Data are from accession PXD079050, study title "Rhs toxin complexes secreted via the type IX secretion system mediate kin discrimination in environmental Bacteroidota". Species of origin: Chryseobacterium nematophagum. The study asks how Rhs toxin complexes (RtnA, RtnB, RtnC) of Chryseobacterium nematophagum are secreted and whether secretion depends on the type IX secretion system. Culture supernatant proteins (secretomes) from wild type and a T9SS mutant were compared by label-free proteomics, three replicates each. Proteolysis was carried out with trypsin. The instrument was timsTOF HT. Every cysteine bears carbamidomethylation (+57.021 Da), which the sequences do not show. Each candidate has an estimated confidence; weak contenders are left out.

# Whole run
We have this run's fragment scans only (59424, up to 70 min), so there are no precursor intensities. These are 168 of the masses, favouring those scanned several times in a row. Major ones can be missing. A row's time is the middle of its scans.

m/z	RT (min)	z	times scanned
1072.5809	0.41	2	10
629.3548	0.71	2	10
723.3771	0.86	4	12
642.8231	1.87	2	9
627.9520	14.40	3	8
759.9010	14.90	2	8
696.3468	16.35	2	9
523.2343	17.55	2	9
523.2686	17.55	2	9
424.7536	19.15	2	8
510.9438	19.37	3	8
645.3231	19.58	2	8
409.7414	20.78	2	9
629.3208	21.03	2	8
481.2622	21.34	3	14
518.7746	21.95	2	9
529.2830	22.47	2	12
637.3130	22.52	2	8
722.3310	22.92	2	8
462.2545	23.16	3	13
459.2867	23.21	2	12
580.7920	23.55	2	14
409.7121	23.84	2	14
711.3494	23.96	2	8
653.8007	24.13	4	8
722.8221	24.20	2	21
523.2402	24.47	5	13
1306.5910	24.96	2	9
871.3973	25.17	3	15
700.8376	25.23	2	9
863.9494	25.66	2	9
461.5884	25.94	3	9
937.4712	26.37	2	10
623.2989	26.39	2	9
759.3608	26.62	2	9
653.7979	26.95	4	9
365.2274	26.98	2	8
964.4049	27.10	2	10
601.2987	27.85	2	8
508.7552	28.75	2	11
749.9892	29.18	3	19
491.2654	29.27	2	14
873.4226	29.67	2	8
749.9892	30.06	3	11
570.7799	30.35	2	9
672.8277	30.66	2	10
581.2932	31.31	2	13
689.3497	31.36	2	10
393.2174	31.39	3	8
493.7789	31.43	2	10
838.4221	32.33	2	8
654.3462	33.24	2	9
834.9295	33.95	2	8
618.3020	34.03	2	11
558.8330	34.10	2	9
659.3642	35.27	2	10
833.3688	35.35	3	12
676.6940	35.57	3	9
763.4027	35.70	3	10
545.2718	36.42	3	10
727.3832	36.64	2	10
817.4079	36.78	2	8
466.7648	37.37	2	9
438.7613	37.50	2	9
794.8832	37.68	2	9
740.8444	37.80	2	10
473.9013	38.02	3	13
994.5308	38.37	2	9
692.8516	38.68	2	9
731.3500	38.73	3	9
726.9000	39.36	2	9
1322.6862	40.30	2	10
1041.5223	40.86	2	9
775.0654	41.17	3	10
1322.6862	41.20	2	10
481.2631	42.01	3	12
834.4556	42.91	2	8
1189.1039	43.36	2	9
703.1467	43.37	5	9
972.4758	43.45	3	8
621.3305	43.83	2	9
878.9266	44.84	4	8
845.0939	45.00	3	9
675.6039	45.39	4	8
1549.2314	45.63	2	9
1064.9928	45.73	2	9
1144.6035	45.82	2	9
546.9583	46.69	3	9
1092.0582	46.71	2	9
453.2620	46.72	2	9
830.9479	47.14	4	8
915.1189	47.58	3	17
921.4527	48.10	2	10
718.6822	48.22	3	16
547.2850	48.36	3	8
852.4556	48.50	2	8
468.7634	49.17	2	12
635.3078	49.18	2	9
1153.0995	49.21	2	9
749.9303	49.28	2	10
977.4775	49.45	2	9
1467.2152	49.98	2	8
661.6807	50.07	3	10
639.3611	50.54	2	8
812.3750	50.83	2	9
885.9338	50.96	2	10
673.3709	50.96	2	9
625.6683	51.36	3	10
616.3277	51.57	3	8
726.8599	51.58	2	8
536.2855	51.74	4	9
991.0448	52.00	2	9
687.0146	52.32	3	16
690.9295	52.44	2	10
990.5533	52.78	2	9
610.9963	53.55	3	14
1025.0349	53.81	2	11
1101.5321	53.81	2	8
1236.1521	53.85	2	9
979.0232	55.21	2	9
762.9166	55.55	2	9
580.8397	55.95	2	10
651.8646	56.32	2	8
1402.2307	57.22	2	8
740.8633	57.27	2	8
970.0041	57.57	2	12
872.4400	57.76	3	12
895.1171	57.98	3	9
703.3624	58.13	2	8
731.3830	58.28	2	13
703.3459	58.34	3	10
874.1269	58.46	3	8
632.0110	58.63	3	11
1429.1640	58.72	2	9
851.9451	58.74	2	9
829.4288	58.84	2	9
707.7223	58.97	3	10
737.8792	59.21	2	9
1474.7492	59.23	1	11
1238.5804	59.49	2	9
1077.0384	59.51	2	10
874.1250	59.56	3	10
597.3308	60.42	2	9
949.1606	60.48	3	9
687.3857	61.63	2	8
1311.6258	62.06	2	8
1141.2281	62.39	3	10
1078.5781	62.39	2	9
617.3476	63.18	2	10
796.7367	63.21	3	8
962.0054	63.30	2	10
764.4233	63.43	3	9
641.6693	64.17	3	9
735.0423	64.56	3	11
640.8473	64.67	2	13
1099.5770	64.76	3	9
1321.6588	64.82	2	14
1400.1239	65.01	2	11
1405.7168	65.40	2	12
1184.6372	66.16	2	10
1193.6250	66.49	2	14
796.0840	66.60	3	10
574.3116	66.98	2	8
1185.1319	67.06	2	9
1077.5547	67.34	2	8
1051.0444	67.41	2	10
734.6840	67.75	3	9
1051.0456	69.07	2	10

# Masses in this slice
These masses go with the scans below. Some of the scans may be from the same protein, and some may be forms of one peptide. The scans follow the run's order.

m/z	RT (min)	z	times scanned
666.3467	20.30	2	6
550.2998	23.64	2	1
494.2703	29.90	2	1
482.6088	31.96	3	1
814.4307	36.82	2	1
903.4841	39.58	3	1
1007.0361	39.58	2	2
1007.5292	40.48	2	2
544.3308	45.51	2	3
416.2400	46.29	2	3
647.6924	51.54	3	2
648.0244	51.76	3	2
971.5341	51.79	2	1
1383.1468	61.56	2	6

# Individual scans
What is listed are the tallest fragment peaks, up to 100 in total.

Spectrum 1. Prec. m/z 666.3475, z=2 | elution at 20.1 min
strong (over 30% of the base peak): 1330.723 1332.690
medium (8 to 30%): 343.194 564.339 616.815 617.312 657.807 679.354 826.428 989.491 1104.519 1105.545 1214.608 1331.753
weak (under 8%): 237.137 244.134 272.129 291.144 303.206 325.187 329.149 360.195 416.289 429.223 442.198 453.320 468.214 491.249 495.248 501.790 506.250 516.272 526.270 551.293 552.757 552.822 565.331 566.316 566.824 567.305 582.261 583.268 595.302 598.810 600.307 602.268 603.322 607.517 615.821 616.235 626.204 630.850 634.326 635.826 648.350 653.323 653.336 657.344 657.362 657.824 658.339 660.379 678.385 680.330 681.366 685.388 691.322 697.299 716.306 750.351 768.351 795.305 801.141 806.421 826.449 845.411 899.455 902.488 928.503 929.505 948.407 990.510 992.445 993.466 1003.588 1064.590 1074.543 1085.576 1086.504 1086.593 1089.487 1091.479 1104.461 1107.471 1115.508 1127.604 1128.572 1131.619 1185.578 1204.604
Assigned peaks: 325.19 is b3-H2O | 343.19 is b3 | 495.25 is y8²⁺ | 552.76 is y9²⁺ | 564.34 is y5 | 616.82 is y10²⁺ | 653.32 is b5 | 657.34 is p-H2O²⁺ | 657.82 is p-NH3²⁺ | 679.35 is y6 | 750.35 is b6-H2O | 768.35 is b6 | 826.43 is y7 | 989.49 is y8 | 1086.50 is y9-H2O | 1104.52 is y9 | 1185.58 is b10 | 1214.61 is y10-H2O
Call: VKDYFN[Deamidated]TSTKK (confident, 99%)
Protein: 1-phosphatidylinositol phosphodiesterase (D1632_04085, A0A3M7LGE2)

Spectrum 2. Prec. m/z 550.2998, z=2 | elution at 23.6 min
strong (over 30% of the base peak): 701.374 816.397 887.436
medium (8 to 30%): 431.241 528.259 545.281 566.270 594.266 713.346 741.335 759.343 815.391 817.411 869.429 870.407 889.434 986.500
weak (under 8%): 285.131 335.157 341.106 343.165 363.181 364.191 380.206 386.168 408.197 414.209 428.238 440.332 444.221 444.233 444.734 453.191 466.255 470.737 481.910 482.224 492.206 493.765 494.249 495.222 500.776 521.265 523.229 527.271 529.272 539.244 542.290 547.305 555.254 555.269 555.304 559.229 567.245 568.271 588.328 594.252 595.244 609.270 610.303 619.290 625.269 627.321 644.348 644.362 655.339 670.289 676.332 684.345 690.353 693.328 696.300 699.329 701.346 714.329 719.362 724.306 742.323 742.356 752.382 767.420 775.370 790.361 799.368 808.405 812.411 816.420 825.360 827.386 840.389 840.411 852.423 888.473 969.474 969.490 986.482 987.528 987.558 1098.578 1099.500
Assigned peaks: 285.13 is int HF | 386.17 is int DGVN | 408.20 is int GVNH | 414.21 is y3-NH3 | 431.24 is y3 | 444.22 is y8²⁺ | 527.27 is y4-H2O | 528.26 is y4-NH3 | 545.28 is y4 | 555.30 is b6 | 627.32 is y5-NH3 | 644.35 is y5 | 684.35 is y6-NH3 | 701.37 is y6 | 799.37 is y7-NH3 | 816.40 is y7 | 869.43 is y8-H2O | 870.41 is y8-NH3 | 887.44 is y8 | 969.47 is y9-NH3 | 986.50 is y9
Call: IVADGVNHFK (confident, 99%)
Protein: Fe-S cluster assembly ATPase SufC (sufC, A0A3M7TCE6)

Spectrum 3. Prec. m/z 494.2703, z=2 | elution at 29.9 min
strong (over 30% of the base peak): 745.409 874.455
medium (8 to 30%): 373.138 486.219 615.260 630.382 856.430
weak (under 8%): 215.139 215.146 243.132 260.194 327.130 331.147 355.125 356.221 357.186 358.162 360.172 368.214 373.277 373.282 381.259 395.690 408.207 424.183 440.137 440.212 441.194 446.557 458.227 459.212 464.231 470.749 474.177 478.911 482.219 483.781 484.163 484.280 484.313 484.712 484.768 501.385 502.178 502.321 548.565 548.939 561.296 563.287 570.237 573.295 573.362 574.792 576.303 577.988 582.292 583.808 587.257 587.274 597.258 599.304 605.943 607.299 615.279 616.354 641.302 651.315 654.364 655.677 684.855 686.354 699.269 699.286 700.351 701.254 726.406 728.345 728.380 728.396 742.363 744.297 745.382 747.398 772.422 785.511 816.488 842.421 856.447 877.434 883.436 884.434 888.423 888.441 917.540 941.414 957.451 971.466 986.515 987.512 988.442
Assigned peaks: 215.14 is a2 | 243.13 is b2 | 260.19 is y2 | 358.16 is b3 | 373.14 is int EDGA | 373.28 is y3 | 458.23 is a5 | 484.31 is y4-H2O | 486.22 is b5 | 502.32 is y4 | 573.36 is y5 | 597.26 is b6-H2O | 615.26 is b6 | 630.38 is y6 | 700.35 is a7 | 728.35 is b7 | 728.38 is y7-NH3 | 745.41 is y7 | 856.45 is y8-H2O | 874.46 is y8
Call: IEDGAEILK (confident, 99%)
Protein: Fe-S cluster assembly ATPase SufC (sufC, A0A3M7TCE6)

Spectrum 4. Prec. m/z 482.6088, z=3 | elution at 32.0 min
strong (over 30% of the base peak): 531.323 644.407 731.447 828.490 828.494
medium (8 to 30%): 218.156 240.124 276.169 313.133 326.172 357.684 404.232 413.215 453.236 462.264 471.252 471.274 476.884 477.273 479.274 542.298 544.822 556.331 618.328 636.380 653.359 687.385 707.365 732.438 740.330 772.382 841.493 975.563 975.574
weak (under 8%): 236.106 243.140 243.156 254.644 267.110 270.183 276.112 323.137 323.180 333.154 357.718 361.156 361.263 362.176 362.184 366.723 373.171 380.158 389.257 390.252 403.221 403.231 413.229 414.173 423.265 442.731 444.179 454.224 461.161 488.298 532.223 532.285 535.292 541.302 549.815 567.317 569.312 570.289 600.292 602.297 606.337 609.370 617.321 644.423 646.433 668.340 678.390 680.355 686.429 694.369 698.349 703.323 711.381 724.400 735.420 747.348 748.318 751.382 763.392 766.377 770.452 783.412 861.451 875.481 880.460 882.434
Assigned peaks: 357.72 is y6-NH3²⁺ | 389.26 is int KIF | 403.23 is y3 | 454.22 is b4-NH3 | 471.25 is b4 | 479.27 is y8-H2O²⁺ | 531.32 is y4 | 544.82 is y9²⁺ | 618.33 is b5 | 644.41 is y5 | 698.35 is b6-NH3 | 731.45 is y6 | 828.49 is y7 | 975.56 is y8
Call: DNKIFPSIKEVR (confident, 99%)
Protein: 1-phosphatidylinositol phosphodiesterase (D1632_04085, A0A3M7LGE2)

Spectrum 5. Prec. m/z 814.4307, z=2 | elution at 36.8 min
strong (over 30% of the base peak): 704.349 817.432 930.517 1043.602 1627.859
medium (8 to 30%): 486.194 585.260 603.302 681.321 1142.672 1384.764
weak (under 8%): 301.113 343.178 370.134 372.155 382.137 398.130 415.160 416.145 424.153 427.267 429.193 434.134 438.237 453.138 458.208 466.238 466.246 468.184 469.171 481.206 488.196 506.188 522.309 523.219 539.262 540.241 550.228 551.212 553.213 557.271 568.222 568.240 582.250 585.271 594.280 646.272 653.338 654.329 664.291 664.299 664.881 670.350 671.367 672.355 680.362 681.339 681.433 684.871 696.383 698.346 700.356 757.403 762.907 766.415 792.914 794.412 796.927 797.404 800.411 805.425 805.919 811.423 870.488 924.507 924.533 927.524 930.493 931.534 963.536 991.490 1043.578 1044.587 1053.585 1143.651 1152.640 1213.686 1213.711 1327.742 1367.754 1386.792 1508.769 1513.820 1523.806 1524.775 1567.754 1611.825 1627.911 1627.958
Assigned peaks: 301.11 is b3 | 372.16 is int EGNA | 398.13 is b4-NH3 | 415.16 is b4 | 466.24 is y3 | 468.18 is b5-H2O | 469.17 is b5-NH3 | 486.19 is b5 | 522.31 is y8²⁺ | 557.27 is a6 | 568.24 is b6-NH3 | 585.26 is b6 | 603.30 is y4 | 654.33 is b12-H2O²⁺ | 670.35 is a7 | 681.32 is b7-NH3 | 698.35 is b7 | 704.35 is y5 | 757.40 is y13²⁺ | 794.41 is b8-NH3 | 800.41 is y6-NH3 | 805.43 is p-H2O²⁺ | 805.92 is p-NH3²⁺ | 811.42 is b8 | 817.43 is y6 | 924.51 is b9 | 930.52 is y7 | 1043.60 is y8 | 1142.67 is y9 | 1213.71 is y10 | 1327.74 is y11 | 1367.75 is y12-NH3 | 1384.76 is y12 | 1513.82 is y13 | 1627.86 is p
Call: NEGNAVLLITHYQR (confident, 99%)
Protein: Fe-S cluster assembly ATPase SufC (sufC, A0A3M7TCE6)

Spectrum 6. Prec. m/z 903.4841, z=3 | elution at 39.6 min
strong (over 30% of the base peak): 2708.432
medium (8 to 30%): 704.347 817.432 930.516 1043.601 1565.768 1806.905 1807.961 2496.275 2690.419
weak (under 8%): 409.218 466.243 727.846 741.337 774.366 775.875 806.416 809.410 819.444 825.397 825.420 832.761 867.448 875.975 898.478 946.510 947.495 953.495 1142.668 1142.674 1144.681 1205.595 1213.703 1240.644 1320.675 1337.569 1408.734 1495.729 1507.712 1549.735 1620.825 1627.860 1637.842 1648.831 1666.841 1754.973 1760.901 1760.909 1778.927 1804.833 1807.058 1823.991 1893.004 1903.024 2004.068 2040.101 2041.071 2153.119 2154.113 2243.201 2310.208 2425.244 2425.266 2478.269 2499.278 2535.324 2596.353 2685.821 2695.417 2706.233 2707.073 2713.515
Against scan 5, the neutral mass is about 1080.58 Da heavier. The peaks in common include scan 5's y3, y5, y6, y7, y8, y9 and y10. Moved by the same mass: scan 5's b4 to 1495.73 (b14 here), b7 to 1778.93 (b17 here).
Assigned peaks: 409.22 is y6²⁺ | 466.24 is y3 | 704.35 is y5 | 806.42 is b8 | 817.43 is y6 | 832.76 is y22³⁺ | 930.52 is y7 | 946.51 is b18²⁺ | 953.50 is b9 | 1043.60 is y8 | 1142.67 is y9 | 1213.70 is y10 | 1495.73 is b14 | 1549.74 is b15-NH3 | 1627.86 is y14 | 1648.83 is b16-NH3 | 1760.91 is b17-H2O | 1778.93 is b17 | 1903.02 is y16 | 2040.10 is y17 | 2154.11 is y18 | 2243.20 is b21 | 2310.21 is y20 | 2425.24 is y21 | 2478.27 is y22-H2O | 2496.28 is y22 | 2708.43 is p
Call: IVADGVNHFKNEGNAVLLITHYQR (confident, 99%)
Protein: Fe-S cluster assembly ATPase SufC (sufC, A0A3M7TCE6)

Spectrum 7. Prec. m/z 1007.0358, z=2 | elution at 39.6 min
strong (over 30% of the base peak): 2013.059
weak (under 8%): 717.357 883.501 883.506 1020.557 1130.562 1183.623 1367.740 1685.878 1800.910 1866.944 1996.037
Assigned peaks: 717.36 is b7 | 883.50 is y8 | 1020.56 is y9 | 1130.56 is b10 | 1183.62 is y10 | 1367.74 is y12 | 1685.88 is y15 | 1800.91 is y16 | 1866.94 is b17 | 2013.06 is p
Call: VIDNGFAIYHGPINQNLK (probable, 90%)
Protein: 1-phosphatidylinositol phosphodiesterase (D1632_04085, A0A3M7LGE2)

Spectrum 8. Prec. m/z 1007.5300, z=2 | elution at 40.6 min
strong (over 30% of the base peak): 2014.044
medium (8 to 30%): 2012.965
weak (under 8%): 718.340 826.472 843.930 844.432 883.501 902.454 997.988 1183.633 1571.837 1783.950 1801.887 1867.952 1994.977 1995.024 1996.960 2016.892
Against scan 7, the neutral mass is about 0.99 Da heavier. Shared peaks include scan 7's y8 and y10. Moved by the same mass: scan 7's b7 to 718.34, b17 to 1867.95, y16 to 1801.89.
Assigned peaks: 718.34 is b7 | 826.47 is y7 | 843.93 is y15²⁺ | 844.43 is y15²⁺ M+1 | 883.50 is y8 | 1183.63 is y10 | 1571.84 is y14 | 1801.89 is y16 | 1867.95 is b17 | 2014.04 is p
Call: VIDN[Deamidated]GFAIYHGPINQNLK (probable, 90%)
Protein: 1-phosphatidylinositol phosphodiesterase (D1632_04085, A0A3M7LGE2)

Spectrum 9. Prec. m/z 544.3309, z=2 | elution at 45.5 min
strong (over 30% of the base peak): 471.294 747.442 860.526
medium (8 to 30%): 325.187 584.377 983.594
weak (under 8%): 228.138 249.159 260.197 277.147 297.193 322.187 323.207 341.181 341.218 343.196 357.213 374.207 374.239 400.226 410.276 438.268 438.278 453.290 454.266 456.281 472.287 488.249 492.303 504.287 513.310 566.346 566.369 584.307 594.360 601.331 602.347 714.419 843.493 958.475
Assigned peaks: 228.14 is b2 | 260.20 is y2 | 323.21 is b3-H2O | 325.19 is int IPN | 341.22 is b3 | 357.21 is y3-NH3 | 374.21 is int YIP | 374.24 is y3 | 454.27 is y4-NH3 | 471.29 is y4 | 488.25 is int YIPN | 504.29 is b4 | 584.38 is y5 | 714.42 is b6 | 747.44 is y6 | 843.49 is y7-NH3 | 860.53 is y7
Call: NILYIPNIK (confident, 99%)
Protein: 1-phosphatidylinositol phosphodiesterase (D1632_04085, A0A3M7LGE2)

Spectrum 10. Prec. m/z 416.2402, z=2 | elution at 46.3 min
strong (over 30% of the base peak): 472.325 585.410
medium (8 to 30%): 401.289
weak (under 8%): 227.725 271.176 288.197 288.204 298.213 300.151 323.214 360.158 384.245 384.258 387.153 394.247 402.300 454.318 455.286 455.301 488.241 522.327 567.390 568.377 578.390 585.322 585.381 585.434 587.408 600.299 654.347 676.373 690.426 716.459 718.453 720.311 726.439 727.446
Assigned peaks: 271.18 is y2-NH3 | 288.20 is y2 | 298.21 is int LAL | 360.16 is b3 | 384.26 is y3-NH3 | 401.29 is y3 | 454.32 is y4-H2O | 455.30 is y4-NH3 | 472.33 is y4 | 568.38 is y5-NH3 | 585.41 is y5 | 716.46 is y6
Call: DMLALIR (confident, 98%)
Protein: Fe-S cluster assembly ATPase SufC (sufC, A0A3M7TCE6)

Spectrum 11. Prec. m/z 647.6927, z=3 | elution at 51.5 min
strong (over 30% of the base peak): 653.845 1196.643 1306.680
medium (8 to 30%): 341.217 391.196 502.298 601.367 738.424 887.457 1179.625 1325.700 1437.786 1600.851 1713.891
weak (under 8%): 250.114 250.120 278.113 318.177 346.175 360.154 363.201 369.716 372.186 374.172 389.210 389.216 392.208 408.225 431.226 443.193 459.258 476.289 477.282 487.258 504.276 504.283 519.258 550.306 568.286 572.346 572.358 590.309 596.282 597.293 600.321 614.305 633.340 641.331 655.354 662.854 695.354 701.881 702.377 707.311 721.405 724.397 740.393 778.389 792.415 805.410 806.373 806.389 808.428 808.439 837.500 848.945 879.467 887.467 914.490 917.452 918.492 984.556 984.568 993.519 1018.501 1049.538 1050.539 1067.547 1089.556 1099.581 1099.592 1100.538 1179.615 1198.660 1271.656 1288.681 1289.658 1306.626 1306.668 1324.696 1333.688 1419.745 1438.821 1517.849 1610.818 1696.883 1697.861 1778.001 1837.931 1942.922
Assigned peaks: 250.12 is int NY-CO | 278.11 is int NY | 318.18 is y3 | 341.22 is b3 | 360.15 is int PDF | 369.72 is y7²⁺ | 372.19 is y4-NH3 | 389.22 is y4 | 391.20 is int LNY | 476.29 is a4 | 487.26 is b4-NH3 | 502.30 is y5 | 504.28 is b4 | 519.26 is int NYIQ | 550.31 is y10²⁺ | 590.31 is y11-NH3²⁺ | 596.28 is int PDFVH | 601.37 is y6 | 653.85 is y12-H2O²⁺ | 662.85 is y12²⁺ | 695.35 is int PDFVHV | 721.41 is y7-NH3 | 738.42 is y7 | 792.42 is y14-NH3²⁺ | 837.50 is y8 | 848.95 is y15-H2O²⁺ | 914.49 is y16²⁺ | 984.57 is y9 | 1099.59 is y10 | 1179.62 is y11-NH3 | 1196.64 is y11 | 1306.68 is y12-H2O | 1324.70 is y12 | 1437.79 is y13 | 1600.85 is y14 | 1696.88 is y15-H2O | 1697.86 is y15-NH3
Call: LLNYIQPDFVHVLANGK (confident, 99%)
Protein: Fe-S cluster assembly ATPase SufC (sufC, A0A3M7TCE6)

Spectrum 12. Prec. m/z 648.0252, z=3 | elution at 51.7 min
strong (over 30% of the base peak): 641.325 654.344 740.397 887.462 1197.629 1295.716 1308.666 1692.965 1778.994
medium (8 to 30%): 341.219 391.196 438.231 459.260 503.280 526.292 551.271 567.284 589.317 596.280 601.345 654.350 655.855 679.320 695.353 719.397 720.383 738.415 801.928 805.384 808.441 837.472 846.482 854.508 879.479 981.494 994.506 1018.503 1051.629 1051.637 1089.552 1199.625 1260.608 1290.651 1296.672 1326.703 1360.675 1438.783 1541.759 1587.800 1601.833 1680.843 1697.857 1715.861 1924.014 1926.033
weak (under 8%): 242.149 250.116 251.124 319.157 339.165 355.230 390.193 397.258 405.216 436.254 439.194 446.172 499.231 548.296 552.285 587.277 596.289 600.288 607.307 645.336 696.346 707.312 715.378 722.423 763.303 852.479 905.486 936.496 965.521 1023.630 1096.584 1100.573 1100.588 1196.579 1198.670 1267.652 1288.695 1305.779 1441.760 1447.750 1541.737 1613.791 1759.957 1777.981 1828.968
Compared with scan 11, this peptide measures about 1.00 Da heavier. Shared peaks include that scan's b3. Shifted by that mass: scan 11's y10 to 1100.57, y11 to 1197.63, y13 to 1438.78, y14 to 1601.83.
Assigned peaks: 319.16 is y3 | 341.22 is b3 | 390.19 is y4 | 391.20 is int LNY | 405.22 is int YIQ | 499.23 is int DFVH | 503.28 is y5 | 596.28 is int PDFVH | 654.34 is y12-H2O²⁺ | 695.35 is int PDFVHV | 720.38 is b12²⁺ | 1100.57 is y10 | 1197.63 is y11 | 1308.67 is y12-NH3 | 1438.78 is y13 | 1601.83 is y14 | 1697.86 is y15-H2O | 1715.86 is y15 | 1828.97 is y16
Call: LLNYIQPDFVHVLAN[Deamidated]GK (likely, 70%) or none of these (unlikely, 30%)
Protein: Fe-S cluster assembly ATPase SufC (sufC, A0A3M7TCE6), if the peptide is right

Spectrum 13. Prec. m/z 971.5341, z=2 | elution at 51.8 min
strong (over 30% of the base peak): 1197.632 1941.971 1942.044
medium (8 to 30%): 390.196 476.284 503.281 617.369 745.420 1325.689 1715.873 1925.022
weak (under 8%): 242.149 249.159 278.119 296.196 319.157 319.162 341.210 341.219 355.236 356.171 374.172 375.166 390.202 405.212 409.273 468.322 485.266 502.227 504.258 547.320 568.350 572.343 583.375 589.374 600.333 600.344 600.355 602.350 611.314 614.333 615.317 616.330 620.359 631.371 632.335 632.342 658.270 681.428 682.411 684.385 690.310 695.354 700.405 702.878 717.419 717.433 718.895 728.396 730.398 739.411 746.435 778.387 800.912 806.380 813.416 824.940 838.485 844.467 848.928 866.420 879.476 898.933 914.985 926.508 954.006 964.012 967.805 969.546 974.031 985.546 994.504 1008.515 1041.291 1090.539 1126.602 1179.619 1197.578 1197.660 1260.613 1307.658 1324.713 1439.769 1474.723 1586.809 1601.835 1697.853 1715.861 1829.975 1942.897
Compared with scan 11, the neutral mass is about 1.00 Da heavier. Shared peaks include that scan's b3. Moved by the same mass: that scan's y6 to 602.35, y7 to 739.41, y8 to 838.49, y9 to 985.55, y11 to 1197.63.
Assigned peaks: 319.16 is y3 | 341.22 is b3 | 390.20 is y4 | 405.21 is int YIQ | 503.28 is y5 | 589.37 is a5 | 600.34 is b5-NH3 | 602.35 is y6 | 617.37 is b5 | 695.35 is int PDFVHV | 717.43 is a6 | 728.40 is b6-NH3 | 739.41 is y7 | 745.42 is b6 | 838.49 is y8 | 914.99 is y16²⁺ | 985.55 is y9 | 1179.62 is y11-H2O | 1197.63 is y11 | 1325.69 is y12 | 1439.77 is b12 | 1601.84 is y14 | 1697.85 is y15-H2O | 1715.87 is y15 | 1942.04 is p
Call: LLNYIQPDFVHVLAN[Deamidated]GK (likely, 70%) or none of these (unlikely, 30%)
Protein: Fe-S cluster assembly ATPase SufC (sufC, A0A3M7TCE6), if the peptide is right

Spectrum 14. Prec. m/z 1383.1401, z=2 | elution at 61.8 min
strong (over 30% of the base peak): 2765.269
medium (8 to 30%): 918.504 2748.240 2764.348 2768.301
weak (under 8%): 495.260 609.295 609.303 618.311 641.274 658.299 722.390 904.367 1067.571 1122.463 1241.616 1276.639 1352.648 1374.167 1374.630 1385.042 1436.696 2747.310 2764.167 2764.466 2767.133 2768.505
Assigned peaks: 495.26 is y4 | 609.30 is y5 | 641.27 is b6-NH3 | 658.30 is b6 | 722.39 is y6 | 904.37 is b8 | 918.50 is y8 | 1122.46 is b10 | 1374.63 is p-NH3²⁺ | 2765.27 is p
Call: NNGVCIMDFAEANYTFPVINSNFK (probable, 90%)
Protein: 1-phosphatidylinositol phosphodiesterase (D1632_04085, A0A3M7LGE2)

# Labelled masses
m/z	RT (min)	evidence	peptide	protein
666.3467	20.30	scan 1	VKDYFN[Deamidated]TSTKK	1-phosphatidylinositol phosphodiesterase (A0A3M7LGE2)
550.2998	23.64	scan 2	IVADGVNHFK	sufC
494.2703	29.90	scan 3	IEDGAEILK	sufC
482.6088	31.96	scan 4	DNKIFPSIKEVR	1-phosphatidylinositol phosphodiesterase (A0A3M7LGE2)
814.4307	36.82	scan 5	NEGNAVLLITHYQR	sufC
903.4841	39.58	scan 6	IVADGVNHFKNEGNAVLLITHYQR	sufC
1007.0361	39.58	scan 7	VIDNGFAIYHGPINQNLK	1-phosphatidylinositol phosphodiesterase (A0A3M7LGE2)
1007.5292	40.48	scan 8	VIDN[Deamidated]GFAIYHGPINQNLK	1-phosphatidylinositol phosphodiesterase (A0A3M7LGE2)
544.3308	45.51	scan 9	NILYIPNIK	1-phosphatidylinositol phosphodiesterase (A0A3M7LGE2)
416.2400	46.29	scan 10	DMLALIR	sufC
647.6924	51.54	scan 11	LLNYIQPDFVHVLANGK	sufC
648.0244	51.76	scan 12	LLNYIQPDFVHVLAN[Deamidated]GK (uncertain)	sufC, if the peptide is right
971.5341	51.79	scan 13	LLNYIQPDFVHVLAN[Deamidated]GK (uncertain)	sufC, if the peptide is right
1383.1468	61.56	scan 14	NNGVCIMDFAEANYTFPVINSNFK	1-phosphatidylinositol phosphodiesterase (A0A3M7LGE2)

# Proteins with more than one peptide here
- Scans 1, 4, 7, 8, 9 and 14: 5 peptides of 1-phosphatidylinositol phosphodiesterase (D1632_04085, A0A3M7LGE2). These scans cover residues 110-127, 183-194, 279-287 and 297-331 of its 331 residues.
- Scans 2, 3, 5, 6, 10 and 11: 6 peptides of Fe-S cluster assembly ATPase SufC (sufC, A0A3M7TCE6). These scans cover residues 11-19, 120-126 and 184-224 of its 247 residues. Scans 12 and 13 may belong here too.